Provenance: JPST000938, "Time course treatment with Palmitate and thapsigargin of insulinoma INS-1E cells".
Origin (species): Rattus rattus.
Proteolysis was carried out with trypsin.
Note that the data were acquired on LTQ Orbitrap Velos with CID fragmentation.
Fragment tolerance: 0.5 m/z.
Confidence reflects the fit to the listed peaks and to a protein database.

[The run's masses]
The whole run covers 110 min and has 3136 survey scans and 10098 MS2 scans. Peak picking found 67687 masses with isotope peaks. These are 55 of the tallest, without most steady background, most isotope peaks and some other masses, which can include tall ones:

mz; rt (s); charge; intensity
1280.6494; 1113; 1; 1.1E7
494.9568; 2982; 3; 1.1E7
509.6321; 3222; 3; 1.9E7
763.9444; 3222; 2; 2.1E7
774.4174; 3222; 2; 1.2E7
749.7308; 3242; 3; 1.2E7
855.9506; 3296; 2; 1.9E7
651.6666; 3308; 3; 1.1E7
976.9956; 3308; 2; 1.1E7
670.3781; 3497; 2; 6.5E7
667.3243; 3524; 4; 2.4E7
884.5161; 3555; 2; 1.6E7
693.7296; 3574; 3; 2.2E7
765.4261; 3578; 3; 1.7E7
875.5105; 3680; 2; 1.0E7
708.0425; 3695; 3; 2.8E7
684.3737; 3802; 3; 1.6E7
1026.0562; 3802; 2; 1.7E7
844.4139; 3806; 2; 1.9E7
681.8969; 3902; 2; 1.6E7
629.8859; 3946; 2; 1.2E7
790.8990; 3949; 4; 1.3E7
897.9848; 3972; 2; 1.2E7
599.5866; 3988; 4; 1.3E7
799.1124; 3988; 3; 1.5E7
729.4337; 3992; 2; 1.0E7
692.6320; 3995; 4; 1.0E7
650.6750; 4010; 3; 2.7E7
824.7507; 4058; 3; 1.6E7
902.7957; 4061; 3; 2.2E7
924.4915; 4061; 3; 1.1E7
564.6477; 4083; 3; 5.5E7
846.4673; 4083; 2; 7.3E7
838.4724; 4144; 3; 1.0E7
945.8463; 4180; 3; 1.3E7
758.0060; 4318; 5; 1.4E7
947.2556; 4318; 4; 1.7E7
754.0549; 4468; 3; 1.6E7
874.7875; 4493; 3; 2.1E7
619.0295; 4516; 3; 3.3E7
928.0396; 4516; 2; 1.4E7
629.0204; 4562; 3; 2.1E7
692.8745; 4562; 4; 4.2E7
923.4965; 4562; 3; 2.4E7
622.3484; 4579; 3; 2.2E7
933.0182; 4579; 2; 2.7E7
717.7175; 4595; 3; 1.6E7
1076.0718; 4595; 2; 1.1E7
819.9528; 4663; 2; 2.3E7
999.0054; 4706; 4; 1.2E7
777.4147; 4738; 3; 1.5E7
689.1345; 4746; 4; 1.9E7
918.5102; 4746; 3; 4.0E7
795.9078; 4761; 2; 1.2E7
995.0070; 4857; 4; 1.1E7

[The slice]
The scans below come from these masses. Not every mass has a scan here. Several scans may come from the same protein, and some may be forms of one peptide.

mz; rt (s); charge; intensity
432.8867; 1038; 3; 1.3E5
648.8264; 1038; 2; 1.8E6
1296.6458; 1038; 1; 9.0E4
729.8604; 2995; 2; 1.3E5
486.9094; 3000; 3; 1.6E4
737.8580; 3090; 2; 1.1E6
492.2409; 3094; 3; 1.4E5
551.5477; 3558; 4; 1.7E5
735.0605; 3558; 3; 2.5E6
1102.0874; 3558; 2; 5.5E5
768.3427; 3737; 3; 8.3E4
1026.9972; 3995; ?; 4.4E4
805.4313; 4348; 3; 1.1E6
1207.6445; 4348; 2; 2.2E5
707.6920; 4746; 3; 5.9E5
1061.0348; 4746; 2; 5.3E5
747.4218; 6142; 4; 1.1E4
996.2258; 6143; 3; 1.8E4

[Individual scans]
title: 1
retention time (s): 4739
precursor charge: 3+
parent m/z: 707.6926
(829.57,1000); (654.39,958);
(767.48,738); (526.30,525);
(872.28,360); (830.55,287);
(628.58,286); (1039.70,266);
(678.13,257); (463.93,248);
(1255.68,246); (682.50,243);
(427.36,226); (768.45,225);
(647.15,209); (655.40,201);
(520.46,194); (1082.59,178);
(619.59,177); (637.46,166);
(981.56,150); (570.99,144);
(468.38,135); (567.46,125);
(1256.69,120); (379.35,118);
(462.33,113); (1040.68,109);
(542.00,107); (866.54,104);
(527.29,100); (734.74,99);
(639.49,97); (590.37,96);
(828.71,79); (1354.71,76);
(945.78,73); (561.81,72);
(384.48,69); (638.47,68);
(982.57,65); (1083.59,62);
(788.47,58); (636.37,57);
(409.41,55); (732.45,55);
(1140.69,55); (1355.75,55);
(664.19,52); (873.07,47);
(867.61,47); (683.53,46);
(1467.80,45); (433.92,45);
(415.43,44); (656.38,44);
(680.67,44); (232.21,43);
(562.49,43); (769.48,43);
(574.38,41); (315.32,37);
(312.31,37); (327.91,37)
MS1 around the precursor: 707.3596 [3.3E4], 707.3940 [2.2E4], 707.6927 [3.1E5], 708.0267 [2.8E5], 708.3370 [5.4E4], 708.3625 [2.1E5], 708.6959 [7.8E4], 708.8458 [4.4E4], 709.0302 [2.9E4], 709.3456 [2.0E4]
Candidate sequences: {"(+304.21)-YVDFPITDVLQM(+15.99)M(+15.99)GR": 0.99}
Source protein: Activating signal cointegrator 1 complex subunit 3 (Ascc3, F1LPQ2, Rattus norvegicus)
Ions assigned: b4 829.57, y5 654.39, y6 767.48, y4 526.30, b12^2+ 872.28, b4 isotope 830.55, b8^2+ 628.58, b6 1039.70, b9^2+ 678.13, b5^2+ 463.93, b8 1255.68, b3 682.50, y6 isotope 768.45, y11^2+ 647.15, y5 isotope 655.40, b6^2+ 520.46, y9 1082.59, b8-H2O^2+ 619.59, y8 981.56, b7^2+ 570.99, b1 468.38, b2 567.46, b8 isotope 1256.69, y3 379.35, b6 isotope 1040.68, y9^2+ 542.00, y7 866.54, y4 isotope 527.29, b10^2+ 734.74, b9 1354.71, b13^2+ 945.78, y6^2+ 384.48, y8 isotope 982.57, y9 isotope 1083.59, y5-H2O 636.37, b7 1140.69, b9 isotope 1355.75, y7 isotope 867.61, b3 isotope 683.53, b10 1467.80, y7^2+ 433.92, y2 232.21, y5^2+ 327.91

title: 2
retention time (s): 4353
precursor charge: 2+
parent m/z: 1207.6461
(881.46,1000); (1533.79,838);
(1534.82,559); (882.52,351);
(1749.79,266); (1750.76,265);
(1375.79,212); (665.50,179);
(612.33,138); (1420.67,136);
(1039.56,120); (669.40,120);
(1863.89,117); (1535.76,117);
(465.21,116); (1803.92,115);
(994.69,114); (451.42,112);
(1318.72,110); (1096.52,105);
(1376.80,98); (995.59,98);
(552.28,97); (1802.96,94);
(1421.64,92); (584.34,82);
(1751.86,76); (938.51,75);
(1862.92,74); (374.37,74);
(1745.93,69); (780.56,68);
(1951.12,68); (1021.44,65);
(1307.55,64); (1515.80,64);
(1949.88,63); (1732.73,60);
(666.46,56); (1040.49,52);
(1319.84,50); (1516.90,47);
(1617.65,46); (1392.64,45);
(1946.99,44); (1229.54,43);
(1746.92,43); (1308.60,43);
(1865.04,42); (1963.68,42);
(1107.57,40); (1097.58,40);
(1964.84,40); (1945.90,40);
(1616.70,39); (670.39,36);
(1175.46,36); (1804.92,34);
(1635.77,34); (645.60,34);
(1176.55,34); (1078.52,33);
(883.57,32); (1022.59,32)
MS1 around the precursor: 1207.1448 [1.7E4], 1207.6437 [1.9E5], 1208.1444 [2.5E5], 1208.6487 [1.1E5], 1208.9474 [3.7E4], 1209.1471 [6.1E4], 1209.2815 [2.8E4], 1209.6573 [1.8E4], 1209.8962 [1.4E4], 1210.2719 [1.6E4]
Candidate sequences: {"(+304.21)-C(+57.02)FGPDGTGPNILTDITK(+304.21)": 0.99}
Source protein: Elongation factor 2 (Eef2, P05197, Rattus norvegicus)
Ions assigned: b5 or y5 881.46, y12 or b12 1533.79, b14 1749.79, b14 isotope 1750.76, y10 1375.79, y3 665.50, b2 612.33, b11 1420.67, b7 1039.56, b3 669.40, b1 465.21, y15 isotope 1803.92, y6 994.69, y1 451.42, y9 1318.72, b8 1096.52, y10 isotope 1376.80, y2 552.28, y15 1802.96, b11 isotope 1421.64, a2 584.34, b6 938.51, b15 1862.92, y14 1745.93, y4 780.56, b7-H2O 1021.44, b10 1307.55, b14-NH3 1732.73, y3 isotope 666.46, b7 isotope 1040.49, y9 isotope 1319.84, b13-NH3 1617.65, a11 1392.64, y14 isotope 1746.92, b10 isotope 1308.60, y7 1107.57, b8 isotope 1097.58, b16-H2O 1945.90, b13-H2O 1616.70, b3 isotope 670.39, b9-H2O 1175.46, b8-H2O 1078.52, b7-H2O isotope 1022.59

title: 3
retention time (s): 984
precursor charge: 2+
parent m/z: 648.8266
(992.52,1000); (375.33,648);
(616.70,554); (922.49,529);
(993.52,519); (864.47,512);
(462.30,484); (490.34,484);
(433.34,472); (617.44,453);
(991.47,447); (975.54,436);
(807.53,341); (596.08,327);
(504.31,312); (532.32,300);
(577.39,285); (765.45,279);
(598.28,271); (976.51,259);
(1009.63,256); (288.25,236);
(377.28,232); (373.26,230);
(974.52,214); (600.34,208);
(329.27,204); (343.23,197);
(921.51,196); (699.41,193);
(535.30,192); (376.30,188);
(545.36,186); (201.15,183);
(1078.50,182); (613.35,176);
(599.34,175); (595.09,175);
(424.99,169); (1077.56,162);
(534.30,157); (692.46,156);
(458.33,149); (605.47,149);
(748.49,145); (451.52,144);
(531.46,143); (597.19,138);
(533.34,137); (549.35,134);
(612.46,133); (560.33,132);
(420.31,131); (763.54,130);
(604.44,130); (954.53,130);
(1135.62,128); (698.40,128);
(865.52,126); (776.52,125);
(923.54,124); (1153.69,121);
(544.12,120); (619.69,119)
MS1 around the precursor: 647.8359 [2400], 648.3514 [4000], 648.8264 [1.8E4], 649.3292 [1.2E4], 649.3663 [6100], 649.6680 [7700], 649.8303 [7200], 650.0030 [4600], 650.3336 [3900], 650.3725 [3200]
Candidate sequences: {"(+304.21)-QVC(+57.02)DDISR": 0.95}
Source protein: Steroid receptor RNA activator 1 (Sra1, Q6QGW5, Rattus norvegicus)
Ions assigned: y3 375.33, b5 922.49, y7 864.47, y4 490.34, b1 433.34, b4 807.53, a2 504.31, b2 532.32, y6 765.45, y3 isotope 376.30, b3 692.46, y5 605.47, b2 isotope 533.34, y7 isotope 865.52, b5 isotope 923.54

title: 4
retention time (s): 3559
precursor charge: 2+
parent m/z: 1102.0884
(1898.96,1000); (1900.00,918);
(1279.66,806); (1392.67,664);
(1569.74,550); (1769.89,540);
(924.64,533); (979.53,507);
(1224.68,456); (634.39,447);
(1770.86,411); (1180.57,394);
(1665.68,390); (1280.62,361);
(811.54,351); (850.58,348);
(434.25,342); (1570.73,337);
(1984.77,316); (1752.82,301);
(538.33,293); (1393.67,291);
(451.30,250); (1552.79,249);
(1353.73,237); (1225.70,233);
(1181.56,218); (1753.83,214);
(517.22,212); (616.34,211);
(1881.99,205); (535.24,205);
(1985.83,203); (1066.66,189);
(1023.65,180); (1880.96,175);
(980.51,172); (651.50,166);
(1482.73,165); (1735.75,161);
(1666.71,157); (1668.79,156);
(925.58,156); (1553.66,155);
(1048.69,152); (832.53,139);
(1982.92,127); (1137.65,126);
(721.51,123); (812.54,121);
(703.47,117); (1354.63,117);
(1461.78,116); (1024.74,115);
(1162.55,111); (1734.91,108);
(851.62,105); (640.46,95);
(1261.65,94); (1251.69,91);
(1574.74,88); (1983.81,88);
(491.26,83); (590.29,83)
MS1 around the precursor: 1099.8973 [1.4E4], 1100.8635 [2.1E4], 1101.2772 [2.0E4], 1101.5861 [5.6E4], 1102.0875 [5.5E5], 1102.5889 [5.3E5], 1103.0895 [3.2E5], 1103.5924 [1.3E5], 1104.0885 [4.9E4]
Candidate sequences: {"(+304.21)-ETVSEESNVLC(+57.02)LSK(+304.21)": 0.99}
Source protein: Elongation factor 2 (Eef2, P05197, Rattus norvegicus)
Ions assigned: b9 1279.66, b10 1392.67, y11 1569.74, y13 1769.89, y5 924.64, b6 979.53, y8 1224.68, b3 634.39, y13 isotope 1770.86, b8 1180.57, b12 1665.68, b9 isotope 1280.62, y4 811.54, b5 850.58, b1 434.25, y11 isotope 1570.73, b13 1752.82, y2 538.33, b10 isotope 1393.67, y1 451.30, b11 1552.79, y9 1353.73, y8 isotope 1225.70, b8 isotope 1181.56, b13 isotope 1753.83, b2-H2O 517.22, b3-H2O 616.34, b2 535.24, b7 1066.66, y6 1023.65, b6 isotope 980.51, y3 651.50, y10 1482.73, b13-NH3 1735.75, b12 isotope 1666.71, y12 1668.79, y5 isotope 925.58, b11 isotope 1553.66, b5-H2O 832.53, y7 1137.65, b4 721.51, y4 isotope 812.54, b4-H2O 703.47, y9 isotope 1354.63, y6 isotope 1024.74, b8-H2O 1162.55, b13-H2O 1734.91, b5 isotope 851.62, b9-H2O 1261.65

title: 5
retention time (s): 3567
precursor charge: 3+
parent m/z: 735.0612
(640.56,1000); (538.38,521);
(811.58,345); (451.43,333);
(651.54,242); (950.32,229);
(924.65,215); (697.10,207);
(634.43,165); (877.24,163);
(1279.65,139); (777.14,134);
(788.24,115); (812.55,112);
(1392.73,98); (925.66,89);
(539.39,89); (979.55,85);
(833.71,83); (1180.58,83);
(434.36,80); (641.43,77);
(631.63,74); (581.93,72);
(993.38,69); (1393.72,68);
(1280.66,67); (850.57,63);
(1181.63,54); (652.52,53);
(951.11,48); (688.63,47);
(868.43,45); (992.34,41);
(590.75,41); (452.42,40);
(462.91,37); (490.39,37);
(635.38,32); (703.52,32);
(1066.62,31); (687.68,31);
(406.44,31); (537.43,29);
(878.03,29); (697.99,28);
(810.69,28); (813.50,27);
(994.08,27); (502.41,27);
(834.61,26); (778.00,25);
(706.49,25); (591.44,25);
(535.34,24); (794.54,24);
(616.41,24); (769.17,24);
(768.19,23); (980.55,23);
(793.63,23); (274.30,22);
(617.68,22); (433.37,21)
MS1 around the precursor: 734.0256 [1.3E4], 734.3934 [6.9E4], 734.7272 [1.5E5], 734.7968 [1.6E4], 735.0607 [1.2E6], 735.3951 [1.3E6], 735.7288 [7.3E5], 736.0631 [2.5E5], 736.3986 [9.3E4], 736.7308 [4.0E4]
Same neutral mass as scan 4, at another charge and at about the same time. Shared peaks include scan 4's b8, b9, b10, y1, y2, y3, y4 and y5.
Candidate sequences: {"(+304.21)-ETVSEESNVLC(+57.02)LSK(+304.21)": 0.99}
Source protein: Elongation factor 2 (Eef2, P05197, Rattus norvegicus)
Ions assigned: b9^2+ 640.56, y2 538.38, y4 811.58, y1 451.43, y3 651.54, y5 924.65, b10^2+ 697.10, b3 634.43, b13^2+ 877.24, b9 1279.65, b11^2+ or y11-NH3^2+ 777.14, y4 isotope 812.55, b10 1392.73, y5 isotope 925.66, y2 isotope 539.39, b6 979.55, b12^2+ 833.71, b8 1180.58, b1 434.36, b8-H2O^2+ 581.93, b10 isotope 1393.72, b9 isotope 1280.66, b5 850.57, b8 isotope 1181.63, y3 isotope 652.52, y1 isotope 452.42, y5^2+ 462.91, b3 isotope 635.38, b4-H2O 703.52, b7 1066.62, b2 535.34, y4-NH3 794.54, b3-H2O 616.41, b6 isotope 980.55, y1-H2O 433.37

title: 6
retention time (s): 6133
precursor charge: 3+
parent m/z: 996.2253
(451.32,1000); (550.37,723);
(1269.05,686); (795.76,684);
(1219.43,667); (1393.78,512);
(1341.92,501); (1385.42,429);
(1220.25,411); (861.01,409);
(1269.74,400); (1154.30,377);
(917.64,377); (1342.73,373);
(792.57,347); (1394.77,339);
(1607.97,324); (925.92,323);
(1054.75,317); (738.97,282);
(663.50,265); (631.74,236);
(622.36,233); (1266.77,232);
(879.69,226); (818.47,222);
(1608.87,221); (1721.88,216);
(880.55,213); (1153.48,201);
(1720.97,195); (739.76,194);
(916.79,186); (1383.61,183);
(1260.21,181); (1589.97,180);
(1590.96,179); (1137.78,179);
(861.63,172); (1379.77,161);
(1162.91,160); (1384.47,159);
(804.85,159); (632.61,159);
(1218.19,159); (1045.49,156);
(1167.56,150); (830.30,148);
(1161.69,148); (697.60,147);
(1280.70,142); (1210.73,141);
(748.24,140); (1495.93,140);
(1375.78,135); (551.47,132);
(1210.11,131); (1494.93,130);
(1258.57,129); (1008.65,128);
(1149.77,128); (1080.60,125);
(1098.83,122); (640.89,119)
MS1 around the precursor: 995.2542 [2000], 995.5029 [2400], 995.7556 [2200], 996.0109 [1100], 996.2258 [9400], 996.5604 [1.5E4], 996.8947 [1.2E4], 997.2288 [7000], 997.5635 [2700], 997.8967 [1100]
Candidate sequences: {"(+304.21)-TSEPVVYSLITLLEEESEIVK(+304.21)": 0.99}
Source protein: RNA helicase (Dhx57, A0A0G2JZH9, Rattus norvegicus)
Ions assigned: y1 451.32, y2 550.37, b20^2+ 1269.05, b12-H2O^2+ 795.76, b19^2+ 1219.43, b10 1393.78, b13^2+ 861.01, b6 917.64, y4 792.57, b10 isotope 1394.77, b12 1607.97, b14^2+ 925.92, b16^2+ 1054.75, y3 663.50, b3 622.36, y8 1266.77, y5 879.69, b5 818.47, b12 isotope 1608.87, b13 isotope 1721.88, b13 1720.97, b14-H2O^2+ 916.79, b12-H2O 1589.97, b12-H2O isotope 1590.96, y7 1137.78, y9 1379.77, b18^2+ 1162.91, b12^2+ 804.85, b8 1167.56, b10^2+ 697.60, b9 1280.70, b11^2+ 748.24, b11 isotope 1495.93, b10-H2O 1375.78, y2 isotope 551.47, b11 1494.93, y6 1008.65, b7 1080.60, b9^2+ 640.89

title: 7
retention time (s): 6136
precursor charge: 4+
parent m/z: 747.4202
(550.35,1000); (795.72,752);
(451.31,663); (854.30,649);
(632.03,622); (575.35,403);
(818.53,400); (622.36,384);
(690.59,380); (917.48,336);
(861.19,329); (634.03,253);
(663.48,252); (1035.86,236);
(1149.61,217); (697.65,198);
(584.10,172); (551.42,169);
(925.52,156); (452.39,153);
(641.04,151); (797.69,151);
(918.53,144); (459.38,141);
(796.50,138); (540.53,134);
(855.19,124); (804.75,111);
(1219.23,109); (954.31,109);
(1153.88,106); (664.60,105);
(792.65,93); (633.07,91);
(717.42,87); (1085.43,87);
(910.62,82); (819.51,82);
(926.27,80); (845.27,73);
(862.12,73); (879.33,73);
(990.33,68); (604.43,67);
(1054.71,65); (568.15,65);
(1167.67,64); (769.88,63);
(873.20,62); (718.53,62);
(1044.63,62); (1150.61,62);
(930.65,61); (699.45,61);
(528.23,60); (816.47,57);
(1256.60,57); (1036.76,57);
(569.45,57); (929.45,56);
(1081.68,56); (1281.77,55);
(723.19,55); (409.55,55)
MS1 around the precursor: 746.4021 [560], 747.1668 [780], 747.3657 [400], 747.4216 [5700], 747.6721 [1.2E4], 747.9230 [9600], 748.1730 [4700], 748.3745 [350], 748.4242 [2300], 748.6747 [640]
Same neutral mass as scan 6, at another charge and at about the same time. Shared peaks include that scan's b13^2+, b14^2+, b16^2+, b19^2+, y1, y2, y3 and y4.
Candidate sequences: {"(+304.21)-TSEPVVYSLITLLEEESEIVK(+304.21)": 0.99}
Source protein: RNA helicase (Dhx57, A0A0G2JZH9, Rattus norvegicus)
Ions assigned: y2 550.35, b12-H2O^2+ 795.72, y1 451.31, y12^2+ 854.30, b5 818.53, b3 622.36, y9^2+ 690.59, b6 917.48, b13^2+ 861.19, y8^2+ 634.03, y3 663.48, y15^2+ 1035.86, b8-H2O 1149.61, b10^2+ 697.65, y2 isotope 551.42, b14^2+ 925.52, y1 isotope 452.39, b9^2+ 641.04, y11^2+ 797.69, b6 isotope 918.53, b6^2+ 459.38, b12^2+ 804.75, b19^2+ 1219.23, y14^2+ 954.31, b18-H2O^2+ 1153.88, y3 isotope 664.60, y4 792.65, y16^2+ 1085.43, y13^2+ 910.62, b5 isotope 819.51, b16^2+ 1054.71, b8 1167.67, b8-H2O isotope 1150.61, y7^2+ 569.45

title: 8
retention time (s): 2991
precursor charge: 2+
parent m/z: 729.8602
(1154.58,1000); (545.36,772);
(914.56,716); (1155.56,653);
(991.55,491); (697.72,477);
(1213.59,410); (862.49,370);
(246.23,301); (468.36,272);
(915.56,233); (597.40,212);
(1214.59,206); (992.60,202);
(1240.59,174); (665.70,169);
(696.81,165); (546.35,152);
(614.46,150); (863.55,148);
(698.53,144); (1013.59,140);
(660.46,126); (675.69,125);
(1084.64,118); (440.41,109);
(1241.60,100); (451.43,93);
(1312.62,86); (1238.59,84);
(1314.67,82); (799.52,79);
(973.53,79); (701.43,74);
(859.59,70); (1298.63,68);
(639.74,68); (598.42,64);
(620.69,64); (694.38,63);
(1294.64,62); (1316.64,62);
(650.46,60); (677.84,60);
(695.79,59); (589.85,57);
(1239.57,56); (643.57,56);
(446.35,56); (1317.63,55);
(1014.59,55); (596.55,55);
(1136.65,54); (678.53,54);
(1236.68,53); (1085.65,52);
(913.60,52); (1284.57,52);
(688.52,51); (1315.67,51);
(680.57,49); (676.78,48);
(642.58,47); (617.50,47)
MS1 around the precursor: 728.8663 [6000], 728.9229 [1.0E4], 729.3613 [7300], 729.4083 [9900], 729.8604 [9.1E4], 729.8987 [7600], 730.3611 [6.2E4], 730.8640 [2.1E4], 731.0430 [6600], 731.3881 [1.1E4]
Candidate sequences: {"(+304.21)-YEW(+15.99)DVAEAR": 0.90}
Source protein: Elongation factor 2 (Eef2, P05197, Rattus norvegicus)
Ions assigned: y5 545.36, b4 914.56, y8 991.55, b7 1213.59, y7 862.49, y2 246.23, b1 468.36, b4 isotope 915.56, b2 597.40, b7 isotope 1214.59, y8 isotope 992.60, y5 isotope 546.35, y7 isotope 863.55, b5 1013.59, y6 660.46, b6 1084.64, a1 440.41, b3 799.52, y8-H2O 973.53, b2 isotope 598.42, y4 446.35, b5 isotope 1014.59, b6 isotope 1085.65, b8 1284.57

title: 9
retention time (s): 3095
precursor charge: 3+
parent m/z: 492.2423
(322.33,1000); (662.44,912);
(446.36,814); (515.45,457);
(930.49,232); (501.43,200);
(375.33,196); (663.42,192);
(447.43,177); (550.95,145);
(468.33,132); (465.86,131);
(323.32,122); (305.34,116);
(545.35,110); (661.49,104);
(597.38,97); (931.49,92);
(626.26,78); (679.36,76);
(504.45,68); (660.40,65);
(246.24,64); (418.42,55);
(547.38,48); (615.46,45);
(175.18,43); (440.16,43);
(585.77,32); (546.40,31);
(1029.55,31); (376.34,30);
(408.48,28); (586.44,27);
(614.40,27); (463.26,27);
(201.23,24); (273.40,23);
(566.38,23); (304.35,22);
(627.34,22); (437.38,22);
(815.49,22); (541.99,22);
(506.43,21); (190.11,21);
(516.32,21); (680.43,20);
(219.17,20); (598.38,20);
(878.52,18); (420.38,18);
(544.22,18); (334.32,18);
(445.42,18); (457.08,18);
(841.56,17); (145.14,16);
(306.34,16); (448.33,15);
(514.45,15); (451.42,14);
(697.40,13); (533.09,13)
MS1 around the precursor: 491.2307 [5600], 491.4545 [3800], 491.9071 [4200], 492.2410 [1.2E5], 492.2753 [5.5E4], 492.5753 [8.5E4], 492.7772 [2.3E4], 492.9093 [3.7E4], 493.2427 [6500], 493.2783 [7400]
Against scan 8, the neutral mass is about 16.00 Da heavier. Recurring here: that scan's b1, b2, y2, y4, y5 and y6. Moved by the same mass: that scan's b3 to 815.49, b4 to 930.49, b5 to 1029.55, y7 to 878.52.
Candidate sequences: {"(+304.21)-YEW(+31.99)DVAEAR": 0.90}
Source protein: Elongation factor 2 (Eef2, P05197, Rattus norvegicus)
Ions assigned: y4 446.36, b5^2+ 515.45, b4 930.49, y3 375.33, y4 isotope 447.43, b6^2+ 550.95, b1 468.33, b4^2+ 465.86, y5 545.35, b2 597.38, b4 isotope 931.49, y8^2+ 504.45, y6 660.40, y2 246.24, b7^2+ 615.46, y1 175.18, y5 isotope 546.40, b5 1029.55, y3 isotope 376.34, y5^2+ 273.40, b3 815.49, b6-H2O^2+ 541.99, b5-H2O^2+ 506.43, b2 isotope 598.38, y7 878.52

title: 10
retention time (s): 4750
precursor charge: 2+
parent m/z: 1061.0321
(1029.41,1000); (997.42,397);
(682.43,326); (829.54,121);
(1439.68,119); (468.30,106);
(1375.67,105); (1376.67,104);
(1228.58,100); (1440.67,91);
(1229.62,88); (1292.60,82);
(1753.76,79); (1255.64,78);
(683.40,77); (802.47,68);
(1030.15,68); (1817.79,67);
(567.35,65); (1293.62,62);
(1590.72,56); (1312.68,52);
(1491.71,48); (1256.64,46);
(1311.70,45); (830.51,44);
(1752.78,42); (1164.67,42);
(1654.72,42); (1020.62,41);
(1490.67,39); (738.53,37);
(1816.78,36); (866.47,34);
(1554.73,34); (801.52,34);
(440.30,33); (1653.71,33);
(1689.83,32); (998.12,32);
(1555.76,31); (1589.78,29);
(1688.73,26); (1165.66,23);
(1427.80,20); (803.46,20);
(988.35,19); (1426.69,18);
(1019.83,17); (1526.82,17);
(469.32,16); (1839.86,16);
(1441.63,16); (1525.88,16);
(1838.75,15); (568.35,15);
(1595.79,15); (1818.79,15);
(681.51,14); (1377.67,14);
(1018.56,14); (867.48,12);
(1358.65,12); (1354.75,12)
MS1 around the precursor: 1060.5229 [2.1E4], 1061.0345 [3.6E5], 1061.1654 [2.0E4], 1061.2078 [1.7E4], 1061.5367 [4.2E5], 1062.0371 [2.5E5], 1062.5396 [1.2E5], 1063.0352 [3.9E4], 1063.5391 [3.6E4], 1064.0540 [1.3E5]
Same neutral mass as scan 1, at another charge and at about the same time. Recurring here: that scan's b1, b2, b3, b4, b8, b9 and y7.
Candidate sequences: {"(+304.21)-YVDFPITDVLQM(+15.99)M(+15.99)GR": 0.99}
Source protein: Activating signal cointegrator 1 complex subunit 3 (Ascc3, F1LPQ2, Rattus norvegicus)
Ions assigned: b3 682.43, b4 829.54, y12 1439.68, b1 468.30, y12 isotope 1440.67, y11 1292.60, b8 1255.64, b3 isotope 683.40, b2 567.35, y11 isotope 1293.62, b8 isotope 1256.64, b4 isotope 830.51, y14 isotope 1654.72, y7 866.47, y13 1554.73, a4 801.52, a1 440.30, y14 1653.71, y13 isotope 1555.76, b1 isotope 469.32, b2 isotope 568.35, y7 isotope 867.48, b9 1354.75

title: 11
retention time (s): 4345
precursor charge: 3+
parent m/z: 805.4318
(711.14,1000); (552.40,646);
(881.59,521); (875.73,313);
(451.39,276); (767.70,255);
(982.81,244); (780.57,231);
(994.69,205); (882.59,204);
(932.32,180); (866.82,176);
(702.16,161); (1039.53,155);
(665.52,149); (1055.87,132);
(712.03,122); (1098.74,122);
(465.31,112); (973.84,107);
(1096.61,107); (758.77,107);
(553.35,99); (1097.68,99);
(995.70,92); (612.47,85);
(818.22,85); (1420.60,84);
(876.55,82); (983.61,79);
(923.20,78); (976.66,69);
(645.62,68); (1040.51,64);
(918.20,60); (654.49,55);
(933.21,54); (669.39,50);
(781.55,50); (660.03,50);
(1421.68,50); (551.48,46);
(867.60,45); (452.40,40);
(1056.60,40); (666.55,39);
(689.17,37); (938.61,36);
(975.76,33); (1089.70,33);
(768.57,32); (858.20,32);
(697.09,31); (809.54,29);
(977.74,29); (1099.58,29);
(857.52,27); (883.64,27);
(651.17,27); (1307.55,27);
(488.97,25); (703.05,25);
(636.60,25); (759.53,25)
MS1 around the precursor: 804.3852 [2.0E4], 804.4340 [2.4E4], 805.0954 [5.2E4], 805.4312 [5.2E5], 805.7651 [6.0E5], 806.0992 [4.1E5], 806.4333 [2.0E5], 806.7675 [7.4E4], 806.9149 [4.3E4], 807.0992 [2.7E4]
The same neutral mass as scan 2, at another charge and at about the same time. The peaks in common include scan 2's b7, b8, b10, y1, y2, y3, y4 and y6.
Candidate sequences: {"(+304.21)-C(+57.02)FGPDGTGPNILTDITK(+304.21)": 0.99}
Source protein: Elongation factor 2 (Eef2, P05197, Rattus norvegicus)
Ions assigned: b11^2+ 711.14, y2 552.40, y5 881.59, b14^2+ 875.73, y1 451.39, y12^2+ or b12^2+ 767.70, b16^2+ 982.81, y4 780.57, y6 994.69, y5 isotope 882.59, b15^2+ 932.32, b11-H2O^2+ 702.16, b7 1039.53, y3 665.52, b1 465.31, b16-H2O^2+ 973.84, b8 1096.61, y2 isotope 553.35, y6 isotope 995.70, b2 612.47, b13^2+ 818.22, b15-H2O^2+ 923.20, y6-H2O 976.66, b7 isotope 1040.51, b10^2+ 654.49, b3 669.39, y4 isotope 781.55, y9^2+ 660.03, y1 isotope 452.40, y3 isotope 666.55, b6 938.61, y16^2+ 975.76, y7-H2O 1089.70, b10 1307.55

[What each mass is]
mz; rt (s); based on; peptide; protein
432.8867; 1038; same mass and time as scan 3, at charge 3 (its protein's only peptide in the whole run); (+304.21)-QVC(+57.02)DDISR; Sra1 (rests on one peptide)
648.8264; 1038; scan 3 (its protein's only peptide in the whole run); (+304.21)-QVC(+57.02)DDISR; Sra1 (rests on one peptide)
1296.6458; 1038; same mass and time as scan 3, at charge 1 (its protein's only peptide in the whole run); (+304.21)-QVC(+57.02)DDISR; Sra1 (rests on one peptide)
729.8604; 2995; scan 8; (+304.21)-YEW(+15.99)DVAEAR; Eef2
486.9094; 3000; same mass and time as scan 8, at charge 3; (+304.21)-YEW(+15.99)DVAEAR; Eef2
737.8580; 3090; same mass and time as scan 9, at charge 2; (+304.21)-YEW(+31.99)DVAEAR; Eef2
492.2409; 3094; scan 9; (+304.21)-YEW(+31.99)DVAEAR; Eef2
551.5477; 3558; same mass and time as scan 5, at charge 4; (+304.21)-ETVSEESNVLC(+57.02)LSK(+304.21); Eef2
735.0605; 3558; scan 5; (+304.21)-ETVSEESNVLC(+57.02)LSK(+304.21); Eef2
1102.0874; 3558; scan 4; (+304.21)-ETVSEESNVLC(+57.02)LSK(+304.21); Eef2
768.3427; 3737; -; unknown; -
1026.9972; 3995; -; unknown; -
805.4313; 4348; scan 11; (+304.21)-C(+57.02)FGPDGTGPNILTDITK(+304.21); Eef2
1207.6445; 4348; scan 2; (+304.21)-C(+57.02)FGPDGTGPNILTDITK(+304.21); Eef2
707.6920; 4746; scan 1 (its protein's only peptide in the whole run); (+304.21)-YVDFPITDVLQM(+15.99)M(+15.99)GR; Ascc3 (rests on one peptide)
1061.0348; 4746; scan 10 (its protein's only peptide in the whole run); (+304.21)-YVDFPITDVLQM(+15.99)M(+15.99)GR; Ascc3 (rests on one peptide)
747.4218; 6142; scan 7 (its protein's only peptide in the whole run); (+304.21)-TSEPVVYSLITLLEEESEIVK(+304.21); Dhx57 (rests on one peptide)
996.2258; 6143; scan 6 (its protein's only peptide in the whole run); (+304.21)-TSEPVVYSLITLLEEESEIVK(+304.21); Dhx57 (rests on one peptide)

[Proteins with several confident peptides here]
- Scans 2, 4, 5, 8, 9 and 11: 3 peptides of Elongation factor 2 (Eef2, P05197, Rattus norvegicus). These scans cover residues 581-594, 639-647 and 651-667 of its 858 residues.